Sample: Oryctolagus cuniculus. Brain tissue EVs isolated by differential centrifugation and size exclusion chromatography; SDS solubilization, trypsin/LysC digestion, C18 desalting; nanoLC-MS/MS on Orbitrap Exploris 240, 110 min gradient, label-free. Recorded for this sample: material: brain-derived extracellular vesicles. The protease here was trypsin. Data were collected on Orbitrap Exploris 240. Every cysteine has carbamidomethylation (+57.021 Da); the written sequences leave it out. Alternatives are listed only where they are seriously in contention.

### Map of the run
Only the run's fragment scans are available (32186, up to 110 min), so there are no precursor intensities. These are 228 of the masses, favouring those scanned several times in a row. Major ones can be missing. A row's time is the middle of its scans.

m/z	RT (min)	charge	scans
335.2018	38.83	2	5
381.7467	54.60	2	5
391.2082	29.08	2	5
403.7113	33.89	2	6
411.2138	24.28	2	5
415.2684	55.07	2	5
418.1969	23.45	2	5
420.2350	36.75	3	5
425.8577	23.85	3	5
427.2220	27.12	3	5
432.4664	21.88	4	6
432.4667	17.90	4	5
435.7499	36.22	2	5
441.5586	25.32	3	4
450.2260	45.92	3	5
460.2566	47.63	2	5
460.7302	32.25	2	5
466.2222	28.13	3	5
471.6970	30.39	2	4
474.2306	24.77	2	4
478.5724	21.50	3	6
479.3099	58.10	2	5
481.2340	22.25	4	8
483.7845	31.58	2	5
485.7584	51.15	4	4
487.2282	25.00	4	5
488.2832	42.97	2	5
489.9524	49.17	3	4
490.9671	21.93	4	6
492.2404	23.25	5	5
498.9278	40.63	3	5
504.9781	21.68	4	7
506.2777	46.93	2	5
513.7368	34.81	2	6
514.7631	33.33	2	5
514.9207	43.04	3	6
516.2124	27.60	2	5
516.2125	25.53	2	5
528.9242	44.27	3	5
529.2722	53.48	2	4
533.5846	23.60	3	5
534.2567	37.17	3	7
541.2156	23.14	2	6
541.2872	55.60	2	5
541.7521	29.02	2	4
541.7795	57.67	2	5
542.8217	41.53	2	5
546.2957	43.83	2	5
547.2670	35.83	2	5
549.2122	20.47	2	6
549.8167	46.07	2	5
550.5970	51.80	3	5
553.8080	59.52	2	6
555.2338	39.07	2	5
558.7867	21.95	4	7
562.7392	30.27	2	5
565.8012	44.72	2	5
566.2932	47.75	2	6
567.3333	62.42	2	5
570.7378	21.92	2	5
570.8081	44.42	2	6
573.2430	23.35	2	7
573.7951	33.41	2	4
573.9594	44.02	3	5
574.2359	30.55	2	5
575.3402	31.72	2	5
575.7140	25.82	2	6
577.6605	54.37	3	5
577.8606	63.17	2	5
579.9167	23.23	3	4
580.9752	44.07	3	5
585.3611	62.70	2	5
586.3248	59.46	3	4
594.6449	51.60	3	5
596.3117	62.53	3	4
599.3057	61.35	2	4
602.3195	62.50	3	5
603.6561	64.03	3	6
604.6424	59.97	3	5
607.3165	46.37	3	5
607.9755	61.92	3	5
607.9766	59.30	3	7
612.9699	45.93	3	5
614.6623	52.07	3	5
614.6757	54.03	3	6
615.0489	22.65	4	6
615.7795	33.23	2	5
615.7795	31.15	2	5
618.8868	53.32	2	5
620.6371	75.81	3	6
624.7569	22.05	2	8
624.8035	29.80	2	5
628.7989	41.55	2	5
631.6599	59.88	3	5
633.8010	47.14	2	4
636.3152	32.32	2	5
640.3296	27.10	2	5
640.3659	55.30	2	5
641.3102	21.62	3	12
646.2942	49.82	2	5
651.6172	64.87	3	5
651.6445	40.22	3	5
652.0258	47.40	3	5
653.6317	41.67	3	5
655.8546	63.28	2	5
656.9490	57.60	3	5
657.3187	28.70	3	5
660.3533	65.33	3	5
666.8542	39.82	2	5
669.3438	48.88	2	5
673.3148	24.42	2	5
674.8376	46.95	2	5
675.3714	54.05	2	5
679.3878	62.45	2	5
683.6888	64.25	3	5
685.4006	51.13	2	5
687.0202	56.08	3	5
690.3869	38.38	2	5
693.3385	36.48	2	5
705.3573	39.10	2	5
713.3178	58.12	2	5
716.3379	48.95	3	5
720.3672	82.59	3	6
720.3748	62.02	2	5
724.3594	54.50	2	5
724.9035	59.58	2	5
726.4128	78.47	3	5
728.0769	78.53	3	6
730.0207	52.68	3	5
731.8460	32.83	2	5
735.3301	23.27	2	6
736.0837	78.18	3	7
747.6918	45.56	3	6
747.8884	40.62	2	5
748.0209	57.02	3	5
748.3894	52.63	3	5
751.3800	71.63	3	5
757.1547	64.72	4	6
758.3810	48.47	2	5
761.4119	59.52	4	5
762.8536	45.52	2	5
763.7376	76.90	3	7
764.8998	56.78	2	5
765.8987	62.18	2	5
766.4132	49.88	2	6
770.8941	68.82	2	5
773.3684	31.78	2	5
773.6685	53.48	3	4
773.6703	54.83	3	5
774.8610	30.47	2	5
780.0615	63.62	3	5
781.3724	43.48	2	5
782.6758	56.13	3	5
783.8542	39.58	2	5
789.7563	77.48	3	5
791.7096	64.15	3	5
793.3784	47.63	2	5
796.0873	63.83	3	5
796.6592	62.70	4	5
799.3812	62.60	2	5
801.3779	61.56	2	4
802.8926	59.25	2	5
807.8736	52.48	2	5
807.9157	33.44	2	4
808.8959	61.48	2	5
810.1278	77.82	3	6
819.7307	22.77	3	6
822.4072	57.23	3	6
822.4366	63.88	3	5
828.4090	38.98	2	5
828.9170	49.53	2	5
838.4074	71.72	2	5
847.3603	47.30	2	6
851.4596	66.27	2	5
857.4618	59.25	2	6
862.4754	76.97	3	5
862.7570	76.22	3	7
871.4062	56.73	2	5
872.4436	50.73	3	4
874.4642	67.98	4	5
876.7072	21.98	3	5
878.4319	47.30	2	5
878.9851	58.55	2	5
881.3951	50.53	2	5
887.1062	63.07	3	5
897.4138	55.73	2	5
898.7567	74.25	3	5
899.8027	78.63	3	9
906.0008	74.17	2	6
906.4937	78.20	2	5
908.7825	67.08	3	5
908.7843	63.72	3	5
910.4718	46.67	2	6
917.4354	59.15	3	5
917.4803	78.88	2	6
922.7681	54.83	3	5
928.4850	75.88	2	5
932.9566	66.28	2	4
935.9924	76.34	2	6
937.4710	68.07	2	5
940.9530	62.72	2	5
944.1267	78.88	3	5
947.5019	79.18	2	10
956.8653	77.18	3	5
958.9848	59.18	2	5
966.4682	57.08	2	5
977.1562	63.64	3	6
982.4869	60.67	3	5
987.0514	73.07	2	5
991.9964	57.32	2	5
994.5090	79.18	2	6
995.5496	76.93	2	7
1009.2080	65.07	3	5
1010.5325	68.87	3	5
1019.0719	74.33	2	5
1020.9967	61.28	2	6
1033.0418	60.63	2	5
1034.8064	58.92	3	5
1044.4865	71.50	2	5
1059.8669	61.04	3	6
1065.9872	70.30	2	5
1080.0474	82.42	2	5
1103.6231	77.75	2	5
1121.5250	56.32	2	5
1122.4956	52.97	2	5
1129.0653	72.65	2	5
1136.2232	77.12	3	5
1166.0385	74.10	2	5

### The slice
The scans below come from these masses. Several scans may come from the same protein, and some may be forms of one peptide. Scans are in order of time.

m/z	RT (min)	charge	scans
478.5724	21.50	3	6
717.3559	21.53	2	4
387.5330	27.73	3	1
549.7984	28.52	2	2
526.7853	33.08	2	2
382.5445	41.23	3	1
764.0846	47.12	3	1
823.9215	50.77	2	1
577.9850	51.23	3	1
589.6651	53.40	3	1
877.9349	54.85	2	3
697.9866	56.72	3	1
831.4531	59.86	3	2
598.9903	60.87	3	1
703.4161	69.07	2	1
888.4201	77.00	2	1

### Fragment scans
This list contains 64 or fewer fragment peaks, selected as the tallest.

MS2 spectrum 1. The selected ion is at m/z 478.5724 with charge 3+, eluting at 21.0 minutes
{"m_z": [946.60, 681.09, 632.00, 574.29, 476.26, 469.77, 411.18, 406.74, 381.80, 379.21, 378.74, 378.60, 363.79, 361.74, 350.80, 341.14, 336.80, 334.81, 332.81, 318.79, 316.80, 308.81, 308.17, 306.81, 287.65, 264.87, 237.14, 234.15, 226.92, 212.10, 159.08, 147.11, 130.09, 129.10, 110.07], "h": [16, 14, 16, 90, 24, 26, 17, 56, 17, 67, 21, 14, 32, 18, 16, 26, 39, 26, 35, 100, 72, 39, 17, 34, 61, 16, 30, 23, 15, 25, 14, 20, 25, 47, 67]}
Interpreted peaks: 147.11 y1 +K, 234.15 y2 +S, 574.29 y6, 287.65 y6^2, 237.14 b2 +VH, 308.17 b3 +A, 379.21 b4 +A, 476.26 b5 +P, 129.10 y1-H2O, 130.09 y1-NH3, 212.10 internal PGG, 341.14 internal PGGE, 110.07 immonium H
Suggested sequence: VHAAPPSEAPGGESK
Probability correct: 99%
From: 14 kDa phosphohistidine phosphatase (PHPT1, P83468)

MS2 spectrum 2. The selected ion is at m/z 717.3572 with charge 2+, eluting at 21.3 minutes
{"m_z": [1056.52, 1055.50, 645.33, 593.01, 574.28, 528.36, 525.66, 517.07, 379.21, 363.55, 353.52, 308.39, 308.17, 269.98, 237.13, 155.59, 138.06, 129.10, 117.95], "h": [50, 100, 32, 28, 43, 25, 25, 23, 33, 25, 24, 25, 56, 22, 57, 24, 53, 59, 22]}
The same neutral mass as scan 1, at another charge and at about the same time. Recurring here: scan 1's b2, b3, b4 and y6.
Interpreted peaks: 574.28 y6, 645.33 y7 +A, 1055.50 y11, 237.13 b2 +VH, 308.17 b3 +A, 379.21 b4 +A, 129.10 y1-H2O
Suggested sequence: VHAAPPSEAPGGESK
Probability correct: 90%
From: 14 kDa phosphohistidine phosphatase (PHPT1, P83468)

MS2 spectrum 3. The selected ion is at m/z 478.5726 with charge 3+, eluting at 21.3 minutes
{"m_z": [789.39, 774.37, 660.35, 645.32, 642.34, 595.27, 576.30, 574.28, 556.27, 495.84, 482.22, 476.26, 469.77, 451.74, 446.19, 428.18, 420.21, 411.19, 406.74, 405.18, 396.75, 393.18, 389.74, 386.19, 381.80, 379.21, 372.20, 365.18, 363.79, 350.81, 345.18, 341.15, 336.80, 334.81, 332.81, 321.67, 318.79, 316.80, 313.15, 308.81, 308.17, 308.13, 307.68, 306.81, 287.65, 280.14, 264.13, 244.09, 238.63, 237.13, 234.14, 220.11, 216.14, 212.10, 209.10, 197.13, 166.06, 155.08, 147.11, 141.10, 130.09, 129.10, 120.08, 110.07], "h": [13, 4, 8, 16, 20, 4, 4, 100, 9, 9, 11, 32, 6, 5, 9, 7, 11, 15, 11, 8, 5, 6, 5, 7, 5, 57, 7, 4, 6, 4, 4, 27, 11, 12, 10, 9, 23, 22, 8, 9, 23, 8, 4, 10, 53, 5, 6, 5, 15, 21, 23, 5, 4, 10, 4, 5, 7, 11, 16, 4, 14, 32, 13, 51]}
The same precursor as scan 1 and at about the same time. Recurring here: that scan's b2, b3, b4, b5, y1, y2, y6 and y6^2.
Interpreted peaks: 147.11 y1 +K, 234.14 y2 +S, 420.21 y4 +GE, 574.28 y6 +PG, 287.65 y6^2, 645.32 y7 +A, 774.37 y8 +E, 237.13 b2 +VH, 308.17 b3 +A, 379.21 b4 +A, 476.26 b5 +P, 238.63 b5^2, 660.35 b7 +PS, 789.39 b8 +E, 129.10 y1-H2O, 130.09 y1-NH3, 216.14 y2-H2O, 345.18 y3-H2O, 556.27 y6-H2O, 642.34 b7-H2O, 321.67 b7-H2O^2, 386.19 b8-H2O^2, 155.08 internal PG, 209.10 internal HA, 212.10 internal PGG, 244.09 internal GGE, 280.14 internal HAA, 341.15 internal PGGE, 411.19 internal PPSE, 428.18 internal PGGES, 482.22 internal PPSEA, 110.07 immonium H
Suggested sequence: VHAAPPSEAPGGESK
Probability correct: 99%
From: 14 kDa phosphohistidine phosphatase (PHPT1, P83468)

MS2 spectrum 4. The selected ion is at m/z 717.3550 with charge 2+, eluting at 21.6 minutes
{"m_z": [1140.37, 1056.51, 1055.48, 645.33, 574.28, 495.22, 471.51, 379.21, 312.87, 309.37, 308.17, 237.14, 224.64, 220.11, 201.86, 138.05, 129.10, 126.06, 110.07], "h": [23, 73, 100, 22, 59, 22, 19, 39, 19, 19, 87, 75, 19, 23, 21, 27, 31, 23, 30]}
Same neutral mass as scan 1, in a different charge state. Shared peaks include scan 1's b2, b3, b4 and y6.
Interpreted peaks: 574.28 y6, 645.33 y7 +A, 237.14 b2 +VH, 308.17 b3 +A, 379.21 b4 +A, 129.10 y1-H2O, 110.07 immonium H
Suggested sequence: VHAAPPSEAPGGESK
Probability correct: 90%
From: 14 kDa phosphohistidine phosphatase (PHPT1, P83468)

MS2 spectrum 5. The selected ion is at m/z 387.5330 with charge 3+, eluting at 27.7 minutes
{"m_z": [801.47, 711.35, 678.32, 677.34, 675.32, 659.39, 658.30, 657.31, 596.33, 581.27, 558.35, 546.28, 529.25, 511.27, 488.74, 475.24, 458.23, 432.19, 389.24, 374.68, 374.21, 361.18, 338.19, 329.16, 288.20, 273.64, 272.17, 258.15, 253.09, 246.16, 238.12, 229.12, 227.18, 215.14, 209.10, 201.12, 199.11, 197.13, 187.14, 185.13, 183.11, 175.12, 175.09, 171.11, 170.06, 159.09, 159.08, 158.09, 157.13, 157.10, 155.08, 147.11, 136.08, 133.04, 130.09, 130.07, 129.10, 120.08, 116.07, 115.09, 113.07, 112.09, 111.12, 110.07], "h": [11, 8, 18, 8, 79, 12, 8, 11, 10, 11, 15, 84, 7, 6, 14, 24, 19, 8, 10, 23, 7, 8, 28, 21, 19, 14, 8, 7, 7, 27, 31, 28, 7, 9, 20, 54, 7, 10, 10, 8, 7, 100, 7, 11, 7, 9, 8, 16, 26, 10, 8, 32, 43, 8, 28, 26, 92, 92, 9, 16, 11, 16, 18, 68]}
Interpreted peaks: 175.12 y1 +R, 475.24 y3 +HY, 238.12 y3^2, 546.28 y4 +A, 273.64 y4^2, 488.74 y8^2, 185.13 b2 +AL, 158.09 y1-NH3, 529.25 y4-NH3, 157.13 a2, 110.07 immonium H, 112.09 immonium R-NH3, 136.08 immonium Y
Suggested sequence: ALVSM(+15.99)PAHYR
Probability correct: 70%
Lower-ranked matches: ALLDACEGRR, 10%
More than one sequence is compatible with the scan.
From: Solute carrier family 45 member 2 (SLC45A2, G1SMV8), if the peptide is right

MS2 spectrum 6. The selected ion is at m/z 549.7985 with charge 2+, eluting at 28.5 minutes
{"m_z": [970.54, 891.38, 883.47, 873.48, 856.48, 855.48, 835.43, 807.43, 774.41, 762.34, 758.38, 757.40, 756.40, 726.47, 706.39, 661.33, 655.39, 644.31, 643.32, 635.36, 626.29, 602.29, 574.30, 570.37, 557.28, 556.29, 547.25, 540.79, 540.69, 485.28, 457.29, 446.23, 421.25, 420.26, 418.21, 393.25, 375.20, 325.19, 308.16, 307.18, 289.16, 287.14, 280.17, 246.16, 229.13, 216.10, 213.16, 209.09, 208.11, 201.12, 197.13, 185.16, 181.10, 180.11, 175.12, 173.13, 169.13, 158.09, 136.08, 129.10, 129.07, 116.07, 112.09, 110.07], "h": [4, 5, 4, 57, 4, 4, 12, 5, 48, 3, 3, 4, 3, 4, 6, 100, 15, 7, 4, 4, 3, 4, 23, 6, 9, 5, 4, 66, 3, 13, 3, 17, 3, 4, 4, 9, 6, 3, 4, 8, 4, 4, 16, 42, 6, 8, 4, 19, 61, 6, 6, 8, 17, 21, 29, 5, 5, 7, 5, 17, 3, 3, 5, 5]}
Interpreted peaks: 175.12 y1 +R, 246.16 y2 +A, 375.20 y3 +E, 446.23 y4 +A, 574.30 y5 +Q, 661.33 y6 +S, 774.41 y7 +L, 873.48 y8 +V, 970.54 y9 +P, 325.19 b3 +QPV, 158.09 y1-NH3, 229.13 y2-NH3, 556.29 y5-H2O, 643.32 y6-H2O, 644.31 y6-NH3, 756.40 y7-H2O, 855.48 y8-H2O, 208.11 b2-H2O, 209.09 b2-NH3, 307.18 b3-H2O, 308.16 b3-NH3, 420.26 b4-H2O, 421.25 b4-NH3, 635.36 b6-H2O, 706.39 b7-H2O, 835.43 b8-H2O, 540.79 prec-H2O^2, 169.13 internal PV-CO, 173.13 internal LS-CO, 185.16 internal VL-CO, 197.13 internal PV, 201.12 internal LS, 213.16 internal VL, 216.10 internal SQ, 287.14 internal SQA, 112.09 immonium R-NH3, 856.48 y8-H2O 13C
Suggested sequence: QPVLSQAEAR
Probability correct: 99%
From: Proteasome subunit beta (PSMB4, G1T918)
Likely interfering peptide: RLSQIGVENTEENR [z=3] - 289.16 y2, 418.21 y3, 485.28 b4, 547.25 y4, 655.39 b6, 762.34 y6, 891.38 y7

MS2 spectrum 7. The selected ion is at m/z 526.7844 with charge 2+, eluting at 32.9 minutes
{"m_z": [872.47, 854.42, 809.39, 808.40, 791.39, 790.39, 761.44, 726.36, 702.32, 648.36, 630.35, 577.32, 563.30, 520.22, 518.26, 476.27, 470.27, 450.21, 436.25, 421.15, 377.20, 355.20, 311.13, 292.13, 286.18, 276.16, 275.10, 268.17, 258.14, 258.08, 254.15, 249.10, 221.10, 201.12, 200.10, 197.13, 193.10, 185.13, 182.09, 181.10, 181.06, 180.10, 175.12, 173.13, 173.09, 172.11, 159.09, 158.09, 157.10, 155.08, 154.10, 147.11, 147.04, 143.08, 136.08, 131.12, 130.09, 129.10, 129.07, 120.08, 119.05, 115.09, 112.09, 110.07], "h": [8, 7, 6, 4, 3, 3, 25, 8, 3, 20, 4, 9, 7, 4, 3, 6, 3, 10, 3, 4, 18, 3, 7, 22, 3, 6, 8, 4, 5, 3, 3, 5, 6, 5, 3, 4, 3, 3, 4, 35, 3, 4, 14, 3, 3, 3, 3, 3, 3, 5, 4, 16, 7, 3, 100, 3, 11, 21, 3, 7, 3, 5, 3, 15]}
Interpreted peaks: 147.11 y1 +K, 276.16 y2 +E, 377.20 y3 +T, 476.27 y4 +V, 577.32 y5 +T, 648.36 y6 +A, 761.44 y7 +I, 292.13 b2 +YQ, 129.10 y1-H2O, 130.09 y1-NH3, 258.14 y2-H2O, 630.35 y6-H2O, 872.47 y8-NH3, 436.25 y8-H2O^2, 275.10 b2-NH3, 155.08 internal AT-H2O, 173.09 internal AT, 173.13 internal TV-CO, 185.13 internal IA, 201.12 internal TV, 268.17 internal IAT-H2O, 286.18 internal IAT, 136.08 immonium Y
Suggested sequence: YQIATVTEK
Probability correct: 99%
From: Proteasome subunit beta (PSMB4, G1T918)
Likely interfering peptide: QAQYLGMSR [z=2] - 175.12 y1, 200.10 b2, 450.21 y4, 563.30 y5, 726.36 y6, 854.42 y7

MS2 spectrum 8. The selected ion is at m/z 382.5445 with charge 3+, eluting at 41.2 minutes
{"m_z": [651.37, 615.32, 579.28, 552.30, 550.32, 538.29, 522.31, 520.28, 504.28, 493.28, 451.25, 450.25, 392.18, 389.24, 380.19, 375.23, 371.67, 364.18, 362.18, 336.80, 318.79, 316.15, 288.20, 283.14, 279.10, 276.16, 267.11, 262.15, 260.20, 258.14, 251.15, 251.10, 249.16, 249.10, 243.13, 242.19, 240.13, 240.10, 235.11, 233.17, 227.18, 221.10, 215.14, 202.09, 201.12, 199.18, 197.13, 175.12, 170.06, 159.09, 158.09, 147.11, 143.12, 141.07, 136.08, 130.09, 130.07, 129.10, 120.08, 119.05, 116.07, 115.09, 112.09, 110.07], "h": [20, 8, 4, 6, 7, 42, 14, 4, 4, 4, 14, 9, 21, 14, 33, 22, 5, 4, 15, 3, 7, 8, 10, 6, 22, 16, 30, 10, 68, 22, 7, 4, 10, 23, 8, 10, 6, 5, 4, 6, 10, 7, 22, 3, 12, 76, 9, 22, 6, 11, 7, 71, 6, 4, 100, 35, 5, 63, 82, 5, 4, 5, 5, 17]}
Interpreted peaks: 147.11 y1 +K, 276.16 y2 +E, 389.24 y3 +L, 552.30 y4 +Y, 267.11 b2 +EH, 380.19 b3 +L, 493.28 b4 +L, 129.10 y1-H2O, 130.09 y1-NH3, 258.14 y2-H2O, 130.07 y2-NH3^2, 249.10 b2-H2O, 362.18 b3-H2O, 110.07 immonium H, 136.08 immonium Y
Suggested sequence: EHLLTYLEK
Probability correct: 99%
From: Tropomodulin 2 (TMOD2, A0A5F9D3E6)

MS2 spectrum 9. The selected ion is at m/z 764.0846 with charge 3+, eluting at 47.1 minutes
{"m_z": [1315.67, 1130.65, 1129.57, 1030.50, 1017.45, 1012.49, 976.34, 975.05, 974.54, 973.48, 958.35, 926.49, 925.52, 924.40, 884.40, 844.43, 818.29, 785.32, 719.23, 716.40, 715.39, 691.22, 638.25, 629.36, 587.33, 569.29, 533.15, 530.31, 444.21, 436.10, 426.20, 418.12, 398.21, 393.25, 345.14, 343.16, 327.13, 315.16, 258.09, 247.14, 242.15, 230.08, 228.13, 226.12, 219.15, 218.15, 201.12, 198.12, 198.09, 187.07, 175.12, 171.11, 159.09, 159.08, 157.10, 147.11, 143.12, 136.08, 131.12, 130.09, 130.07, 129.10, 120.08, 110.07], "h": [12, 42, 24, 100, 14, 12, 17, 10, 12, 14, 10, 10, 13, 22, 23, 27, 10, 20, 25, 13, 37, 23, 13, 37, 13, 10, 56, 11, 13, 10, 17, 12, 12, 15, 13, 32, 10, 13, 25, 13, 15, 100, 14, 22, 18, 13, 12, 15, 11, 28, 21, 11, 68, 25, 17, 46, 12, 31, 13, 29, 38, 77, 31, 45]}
Interpreted peaks: -
Suggested sequence: unidentified
Some peaks fit a peptide that may have been co-isolated: VGTGEPCCDWVGEEGAGHFVK [z=3] - 147.11 y1, 157.10 b2, 315.16 b4, 393.25 y3, 444.21 b5, 530.31 y4, 715.39 y7, 844.43 y8, 973.48 y9, 1030.50 y10, 1129.57 y11

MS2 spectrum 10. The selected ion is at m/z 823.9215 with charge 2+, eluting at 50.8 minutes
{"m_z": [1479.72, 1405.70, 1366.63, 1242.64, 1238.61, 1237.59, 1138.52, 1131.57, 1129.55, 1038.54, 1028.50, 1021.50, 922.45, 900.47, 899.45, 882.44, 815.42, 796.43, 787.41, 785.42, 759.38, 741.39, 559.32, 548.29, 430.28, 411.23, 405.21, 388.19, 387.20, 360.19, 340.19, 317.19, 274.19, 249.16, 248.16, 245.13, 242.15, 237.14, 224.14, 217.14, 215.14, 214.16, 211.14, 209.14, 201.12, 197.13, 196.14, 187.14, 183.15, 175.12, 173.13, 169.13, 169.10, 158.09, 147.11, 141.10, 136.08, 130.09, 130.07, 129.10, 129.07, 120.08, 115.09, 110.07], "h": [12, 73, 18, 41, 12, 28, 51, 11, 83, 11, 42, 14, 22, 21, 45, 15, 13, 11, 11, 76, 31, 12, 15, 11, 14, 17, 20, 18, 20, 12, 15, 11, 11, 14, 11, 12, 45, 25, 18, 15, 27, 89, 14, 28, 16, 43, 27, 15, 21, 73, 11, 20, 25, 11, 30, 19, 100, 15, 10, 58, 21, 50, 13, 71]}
Interpreted peaks: 175.12 y1 +R, 317.19 y3 +AA, 430.28 y4 +I, 559.32 y5 +E, 785.42 y7 +PE, 899.45 y8 +N, 1028.50 y9 +E, 1129.55 y10 +T, 1242.64 y11 +L, 1405.70 y12 +Y, 242.15 b2 +QI, 405.21 b3 +Y, 158.09 y1-NH3, 882.44 y8-NH3, 224.14 b2-H2O, 387.20 b3-H2O, 388.19 b3-NH3, 214.16 a2, 815.42 prec-NH3^2, 187.14 internal LT-CO, 197.13 internal LT-H2O, 215.14 internal LT, 136.08 immonium Y
Suggested sequence: QIYLTENPEEIAAR
Probability correct: 99%
From: DCC-interacting protein 13-alpha (APPL1, G1SRT1)
Likely interfering peptide: APLEVSEYPCVEVR [z=2] - 169.10 b2, 274.19 y2, 411.23 b4, 759.38 y6, 922.45 y7, 1138.52 y9, 1237.59 y10, 1366.63 y11, 1479.72 y12

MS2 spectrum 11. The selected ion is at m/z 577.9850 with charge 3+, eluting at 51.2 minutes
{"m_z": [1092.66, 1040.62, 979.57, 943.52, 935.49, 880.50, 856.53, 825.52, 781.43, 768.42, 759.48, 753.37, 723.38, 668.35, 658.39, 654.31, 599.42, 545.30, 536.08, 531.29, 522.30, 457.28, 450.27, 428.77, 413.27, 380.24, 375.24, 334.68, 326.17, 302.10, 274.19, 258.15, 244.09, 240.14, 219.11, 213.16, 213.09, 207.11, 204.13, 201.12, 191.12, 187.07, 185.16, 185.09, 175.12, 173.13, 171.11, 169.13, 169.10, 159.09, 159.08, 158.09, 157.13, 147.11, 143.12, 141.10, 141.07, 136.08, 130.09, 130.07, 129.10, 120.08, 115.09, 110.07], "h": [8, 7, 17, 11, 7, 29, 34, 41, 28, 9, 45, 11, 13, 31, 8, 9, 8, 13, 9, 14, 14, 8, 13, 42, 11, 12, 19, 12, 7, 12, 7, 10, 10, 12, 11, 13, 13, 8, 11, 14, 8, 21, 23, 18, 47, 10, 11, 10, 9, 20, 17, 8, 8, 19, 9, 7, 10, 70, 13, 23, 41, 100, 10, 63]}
Interpreted peaks: 175.12 y1 +R, 531.29 y4 +ENI, 668.35 y5 +H, 334.68 y5^2, 781.43 y6 +L, 880.50 y7 +V, 979.57 y8 +V, 1092.66 y9 +L, 768.42 y13^2, 753.37 b7, 158.09 y1-NH3, 169.13 a2, 654.31 internal PDQEAL, 110.07 immonium H
Suggested sequence: VPDQEALVVLHENIR
Probability correct: 99%
From: Medium-chain acyl-CoA ligase ACSF2, mitochondrial (ACSF2, G1SI37)

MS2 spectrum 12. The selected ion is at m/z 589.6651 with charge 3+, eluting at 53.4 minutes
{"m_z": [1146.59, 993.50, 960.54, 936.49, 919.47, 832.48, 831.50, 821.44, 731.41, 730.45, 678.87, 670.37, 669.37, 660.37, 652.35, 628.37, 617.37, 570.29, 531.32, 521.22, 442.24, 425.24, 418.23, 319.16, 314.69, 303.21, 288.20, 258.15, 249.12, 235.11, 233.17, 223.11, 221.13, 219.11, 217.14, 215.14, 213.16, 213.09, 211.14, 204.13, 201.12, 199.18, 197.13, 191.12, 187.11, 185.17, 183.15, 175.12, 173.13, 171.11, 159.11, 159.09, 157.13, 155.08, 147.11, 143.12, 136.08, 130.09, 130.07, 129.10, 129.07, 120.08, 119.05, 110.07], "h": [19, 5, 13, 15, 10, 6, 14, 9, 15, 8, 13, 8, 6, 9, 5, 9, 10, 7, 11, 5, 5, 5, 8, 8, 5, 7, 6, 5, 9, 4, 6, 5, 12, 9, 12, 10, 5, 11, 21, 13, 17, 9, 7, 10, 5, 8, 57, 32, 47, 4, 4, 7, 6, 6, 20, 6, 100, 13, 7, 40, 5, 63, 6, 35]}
Interpreted peaks: 147.11 y1 +K, 442.24 y4 +GHT, 570.29 y5 +Q, 669.37 y6 +V, 919.47 y8 +SY, 1146.59 y11 +GGL, 678.87 y13^2 +PI, 201.12 b2 +TV, 129.10 y1-H2O, 130.09 y1-NH3, 173.13 a2, 258.15 internal GLS, 110.07 immonium H, 136.08 immonium Y
Suggested sequence: TVPLPIGGLSYVQGHTK
Probability correct: 99%
From: Medium-chain acyl-CoA ligase ACSF2, mitochondrial (ACSF2, G1SI37)

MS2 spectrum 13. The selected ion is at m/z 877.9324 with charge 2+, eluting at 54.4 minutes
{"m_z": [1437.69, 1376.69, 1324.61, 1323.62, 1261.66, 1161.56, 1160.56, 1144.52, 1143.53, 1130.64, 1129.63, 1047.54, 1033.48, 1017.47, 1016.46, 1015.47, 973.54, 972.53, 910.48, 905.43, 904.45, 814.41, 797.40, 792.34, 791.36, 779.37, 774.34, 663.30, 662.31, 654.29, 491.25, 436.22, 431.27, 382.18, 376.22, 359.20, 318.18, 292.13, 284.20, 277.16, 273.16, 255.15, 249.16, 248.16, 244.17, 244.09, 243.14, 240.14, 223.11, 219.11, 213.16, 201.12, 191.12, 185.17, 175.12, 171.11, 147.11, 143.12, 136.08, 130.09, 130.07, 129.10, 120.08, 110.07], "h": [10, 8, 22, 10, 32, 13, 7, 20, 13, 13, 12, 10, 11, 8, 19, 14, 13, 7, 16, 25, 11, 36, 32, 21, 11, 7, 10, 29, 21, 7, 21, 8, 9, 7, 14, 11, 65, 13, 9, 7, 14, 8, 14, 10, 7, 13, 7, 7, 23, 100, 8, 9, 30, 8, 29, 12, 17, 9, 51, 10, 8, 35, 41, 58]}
Interpreted peaks: 175.12 y1 +R, 662.31 y5, 791.36 y6 +E, 1161.56 y10, 1324.61 y11 +Y, 213.16 b2 +IV, 774.34 y6-NH3, 1016.46 y8-NH3, 1143.53 y10-H2O, 1144.52 y10-NH3, 654.29 y11-NH3^2, 185.17 a2, 136.08 immonium Y
Suggested sequence: IVMSYGAKNEEDRSR
Probability correct: 70%
From: Protein kinase domain-containing protein (G1TBY3), if the peptide is right

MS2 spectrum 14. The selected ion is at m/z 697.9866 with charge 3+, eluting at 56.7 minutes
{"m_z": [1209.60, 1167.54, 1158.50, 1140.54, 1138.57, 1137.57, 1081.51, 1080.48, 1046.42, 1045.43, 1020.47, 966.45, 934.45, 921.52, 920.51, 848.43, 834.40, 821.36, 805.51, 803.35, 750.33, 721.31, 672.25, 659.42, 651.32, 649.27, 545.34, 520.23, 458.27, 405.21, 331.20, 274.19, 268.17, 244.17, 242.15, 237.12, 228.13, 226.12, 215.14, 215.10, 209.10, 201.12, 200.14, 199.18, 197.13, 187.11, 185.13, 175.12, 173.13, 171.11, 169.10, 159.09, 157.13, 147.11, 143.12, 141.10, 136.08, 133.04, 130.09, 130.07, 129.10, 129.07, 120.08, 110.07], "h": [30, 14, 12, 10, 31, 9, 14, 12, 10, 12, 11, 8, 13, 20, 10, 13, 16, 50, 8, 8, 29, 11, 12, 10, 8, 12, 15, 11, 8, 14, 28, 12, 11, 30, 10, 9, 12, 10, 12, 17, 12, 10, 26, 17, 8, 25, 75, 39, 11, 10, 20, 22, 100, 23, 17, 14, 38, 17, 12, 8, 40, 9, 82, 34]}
Interpreted peaks: 175.12 y1 +R, 405.21 y3 +TE, 520.23 y4 +D, 649.27 y5 +E, 750.33 y6 +T, 821.36 y7 +A, 934.45 y8 +I, 672.25 b5, 1045.43 b8 +PFE, 1158.50 b9 +L, 803.35 y7-H2O, 110.07 immonium H, 120.08 immonium F, 133.04 immonium C(cam), 159.09 immonium W
Suggested sequence: WCSHTPFELIATEDTER
Probability correct: 99%
From: Maturin (PLEKHA8, A0A5F9CB41)

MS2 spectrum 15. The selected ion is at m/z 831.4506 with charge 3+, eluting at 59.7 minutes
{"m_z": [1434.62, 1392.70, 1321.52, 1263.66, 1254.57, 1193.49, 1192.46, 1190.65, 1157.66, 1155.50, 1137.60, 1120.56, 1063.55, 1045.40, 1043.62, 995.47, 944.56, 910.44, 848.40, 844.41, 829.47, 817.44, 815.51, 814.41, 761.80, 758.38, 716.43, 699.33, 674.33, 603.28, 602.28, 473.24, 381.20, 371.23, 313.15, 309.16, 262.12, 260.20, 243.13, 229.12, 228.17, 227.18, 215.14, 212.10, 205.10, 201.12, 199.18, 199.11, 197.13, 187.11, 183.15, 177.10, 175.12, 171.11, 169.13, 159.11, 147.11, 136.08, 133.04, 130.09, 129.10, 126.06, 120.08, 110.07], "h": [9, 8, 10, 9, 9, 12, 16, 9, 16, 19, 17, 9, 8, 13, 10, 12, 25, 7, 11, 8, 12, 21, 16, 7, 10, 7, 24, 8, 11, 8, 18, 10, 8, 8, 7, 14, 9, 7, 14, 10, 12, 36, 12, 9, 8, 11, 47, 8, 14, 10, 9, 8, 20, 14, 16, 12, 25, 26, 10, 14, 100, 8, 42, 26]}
Interpreted peaks: 147.11 y1 +K, 260.20 y2 +L, 716.43 y6, 815.51 y7 +V, 944.56 y8 +E, 1043.62 y9 +V, 1157.66 y10 +N, 228.17 b2 +VK, 1137.60 b10, 129.10 y1-H2O, 130.09 y1-NH3, 371.23 y3-NH3, 1120.56 b10-NH3, 309.16 internal PPN, 313.15 internal NPT, 602.28 internal PVFEE, 120.08 immonium F
Suggested sequence: VKPVFEEPPNPTNVEVSLQQLK
Probability correct: 90%
From: Tropomodulin 2 (TMOD2, A0A5F9D3E6)

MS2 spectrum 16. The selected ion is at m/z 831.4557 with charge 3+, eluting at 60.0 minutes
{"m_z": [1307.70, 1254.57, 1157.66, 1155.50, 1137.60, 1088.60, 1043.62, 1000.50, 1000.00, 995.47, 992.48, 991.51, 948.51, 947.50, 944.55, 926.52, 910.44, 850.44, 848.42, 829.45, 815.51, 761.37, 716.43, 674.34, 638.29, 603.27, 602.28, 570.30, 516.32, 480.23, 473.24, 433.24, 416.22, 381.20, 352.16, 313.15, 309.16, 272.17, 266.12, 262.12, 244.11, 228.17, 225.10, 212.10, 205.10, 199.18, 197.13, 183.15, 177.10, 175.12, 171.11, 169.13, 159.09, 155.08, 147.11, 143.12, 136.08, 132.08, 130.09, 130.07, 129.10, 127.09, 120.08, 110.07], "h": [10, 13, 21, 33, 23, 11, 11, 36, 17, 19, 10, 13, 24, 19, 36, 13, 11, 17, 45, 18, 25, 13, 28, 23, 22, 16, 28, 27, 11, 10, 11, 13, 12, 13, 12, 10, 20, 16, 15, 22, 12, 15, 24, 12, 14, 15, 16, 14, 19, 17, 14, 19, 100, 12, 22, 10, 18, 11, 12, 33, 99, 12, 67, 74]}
The same precursor as scan 15 and at about the same time. Shared peaks include scan 15's b2, b10, y1, y6, y7, y8, y9 and y10.
Interpreted peaks: 147.11 y1 +K, 516.32 y4 +QQL, 716.43 y6 +SL, 815.51 y7 +V, 944.55 y8 +E, 1043.62 y9 +V, 1157.66 y10 +N, 228.17 b2 +VK, 829.45 b7, 1137.60 b10 +PPN, 129.10 y1-H2O, 130.09 y1-NH3, 926.52 y8-H2O, 309.16 internal PPN, 313.15 internal NPT, 120.08 immonium F
Suggested sequence: VKPVFEEPPNPTNVEVSLQQLK
Probability correct: 90%
From: Tropomodulin 2 (TMOD2, A0A5F9D3E6)

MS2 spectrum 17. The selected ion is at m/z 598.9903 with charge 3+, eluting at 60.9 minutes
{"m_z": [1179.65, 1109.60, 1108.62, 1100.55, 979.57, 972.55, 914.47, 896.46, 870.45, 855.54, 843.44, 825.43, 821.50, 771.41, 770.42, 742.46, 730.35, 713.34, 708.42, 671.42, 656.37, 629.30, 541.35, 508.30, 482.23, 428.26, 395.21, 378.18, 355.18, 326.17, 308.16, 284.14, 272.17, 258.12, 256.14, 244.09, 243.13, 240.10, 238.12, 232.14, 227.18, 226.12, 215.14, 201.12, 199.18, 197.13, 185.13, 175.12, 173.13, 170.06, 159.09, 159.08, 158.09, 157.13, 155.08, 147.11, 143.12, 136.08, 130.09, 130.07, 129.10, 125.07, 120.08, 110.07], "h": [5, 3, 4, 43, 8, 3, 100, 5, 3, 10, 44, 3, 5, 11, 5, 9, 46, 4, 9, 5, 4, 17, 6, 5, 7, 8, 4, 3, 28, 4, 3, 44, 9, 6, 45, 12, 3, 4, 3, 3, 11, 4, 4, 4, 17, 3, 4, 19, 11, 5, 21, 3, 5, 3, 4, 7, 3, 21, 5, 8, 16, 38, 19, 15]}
Interpreted peaks: 175.12 y1 +R, 272.17 y2 +P, 508.30 y4 +HV, 708.42 y6 +SL, 821.50 y7 +L, 979.57 y9 +SA, 1108.62 y10 +E, 1179.65 y11 +A, 227.18 b2 +IL, 158.09 y1-NH3, 199.18 a2, 110.07 immonium H
Suggested sequence: ILEQMAESALSLHVPR as its M+1 isotope
Probability correct: 90%
From: Inositol polyphosphate-4-phosphatase type I A (INPP4A, A0A5F9DAW4)

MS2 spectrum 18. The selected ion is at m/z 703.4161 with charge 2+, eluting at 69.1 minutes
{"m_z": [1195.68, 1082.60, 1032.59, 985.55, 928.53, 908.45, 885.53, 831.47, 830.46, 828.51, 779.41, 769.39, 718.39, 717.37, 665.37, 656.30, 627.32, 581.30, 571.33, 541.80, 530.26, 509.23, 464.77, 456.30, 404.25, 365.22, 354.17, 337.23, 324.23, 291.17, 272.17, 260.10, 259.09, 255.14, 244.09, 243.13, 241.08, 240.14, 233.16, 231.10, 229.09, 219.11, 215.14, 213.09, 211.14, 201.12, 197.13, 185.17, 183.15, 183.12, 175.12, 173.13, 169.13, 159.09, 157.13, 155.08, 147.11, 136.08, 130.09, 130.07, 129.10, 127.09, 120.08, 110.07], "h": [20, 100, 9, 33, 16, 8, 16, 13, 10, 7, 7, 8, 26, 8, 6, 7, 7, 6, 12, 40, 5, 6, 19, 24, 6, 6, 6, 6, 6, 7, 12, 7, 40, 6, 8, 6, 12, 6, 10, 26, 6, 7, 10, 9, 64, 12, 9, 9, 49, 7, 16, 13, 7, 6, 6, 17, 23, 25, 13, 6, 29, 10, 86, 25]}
Interpreted peaks: 175.12 y1 +R, 272.17 y2 +P, 456.30 y4 +AL, 718.39 y6 +FD, 831.47 y7 +L, 928.53 y8 +P, 464.77 y8^2, 985.55 y9 +G, 1082.60 y10 +P, 541.80 y10^2, 1195.68 y11 +L, 211.14 b2 +IP, 324.23 b3 +L, 255.14 y2-NH3, 183.15 a2, 127.09 internal PG-CO, 155.08 internal PG, 627.32 internal PGPLFD, 120.08 immonium F
Suggested sequence: IPLPGPLFDALPR
Probability correct: 99%
From: Inositol polyphosphate-4-phosphatase type I A (INPP4A, A0A5F9DAW4)

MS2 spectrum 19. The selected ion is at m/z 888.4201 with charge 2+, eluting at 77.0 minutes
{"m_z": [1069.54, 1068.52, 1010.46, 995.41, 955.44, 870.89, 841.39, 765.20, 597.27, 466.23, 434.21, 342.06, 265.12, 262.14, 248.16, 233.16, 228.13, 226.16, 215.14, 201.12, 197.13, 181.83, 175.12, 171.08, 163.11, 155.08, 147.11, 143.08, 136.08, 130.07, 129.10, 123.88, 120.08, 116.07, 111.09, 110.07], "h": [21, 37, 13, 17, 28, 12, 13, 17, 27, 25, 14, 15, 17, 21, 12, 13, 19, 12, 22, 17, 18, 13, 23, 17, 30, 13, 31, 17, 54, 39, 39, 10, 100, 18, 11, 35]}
Interpreted peaks: 147.11 y1 +K, 262.14 y2 +D, 466.23 y4 +GF, 597.27 y5 +M, 841.39 y7 +ML, 955.44 y8 +N, 1068.52 y9 +I, 129.10 y1-H2O, 171.08 b2-H2O, 120.08 immonium F
Suggested sequence: STSGFDIINMLMGFDK
Probability correct: 90%
From: Armadillo like helical domain containing 3 (ARMH3, A0A5F9CW46)

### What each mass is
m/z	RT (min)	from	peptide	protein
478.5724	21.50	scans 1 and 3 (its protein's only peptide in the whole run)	VHAAPPSEAPGGESK	PHPT1 (rests on one peptide)
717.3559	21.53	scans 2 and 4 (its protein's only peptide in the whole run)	VHAAPPSEAPGGESK	PHPT1 (rests on one peptide)
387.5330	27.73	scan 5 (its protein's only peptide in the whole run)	ALVSM(+15.99)PAHYR (uncertain)	SLC45A2, if the peptide is right (rests on one peptide)
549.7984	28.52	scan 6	QPVLSQAEAR	PSMB4
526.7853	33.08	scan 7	YQIATVTEK	PSMB4
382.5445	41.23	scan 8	EHLLTYLEK	TMOD2
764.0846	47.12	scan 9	unknown	-
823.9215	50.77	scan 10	QIYLTENPEEIAAR	APPL1
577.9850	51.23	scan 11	VPDQEALVVLHENIR	ACSF2
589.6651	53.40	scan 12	TVPLPIGGLSYVQGHTK	ACSF2
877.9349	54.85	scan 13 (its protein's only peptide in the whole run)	IVMSYGAKNEEDRSR (uncertain)	Protein kinase domain-containing protein (G1TBY3), if the peptide is right (rests on one peptide)
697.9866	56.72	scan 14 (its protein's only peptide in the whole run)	WCSHTPFELIATEDTER	PLEKHA8 (rests on one peptide)
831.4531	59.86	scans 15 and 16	VKPVFEEPPNPTNVEVSLQQLK	TMOD2
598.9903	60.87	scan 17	ILEQMAESALSLHVPR as its M+1 isotope	INPP4A
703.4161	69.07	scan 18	IPLPGPLFDALPR	INPP4A
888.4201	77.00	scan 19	STSGFDIINMLMGFDK	ARMH3

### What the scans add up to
- Scans 6 and 7: 2 peptides of Proteasome subunit beta (PSMB4, G1T918). These scans cover residues 202-211 and 232-240 of its 264 residues.
- Scans 8, 15 and 16: 2 peptides of Tropomodulin 2 (TMOD2, A0A5F9D3E6). These scans cover residues 67-75 and 172-193 of its 378 residues.
- Scans 11 and 12: 2 peptides of Medium-chain acyl-CoA ligase ACSF2, mitochondrial (ACSF2, G1SI37). These scans cover residues 50-66 and 85-99 of its 615 residues.
- Scans 17 and 18: 2 peptides of Inositol polyphosphate-4-phosphatase type I A (INPP4A, A0A5F9DAW4). These scans cover residues 245-260 and 767-779 of its 1189 residues.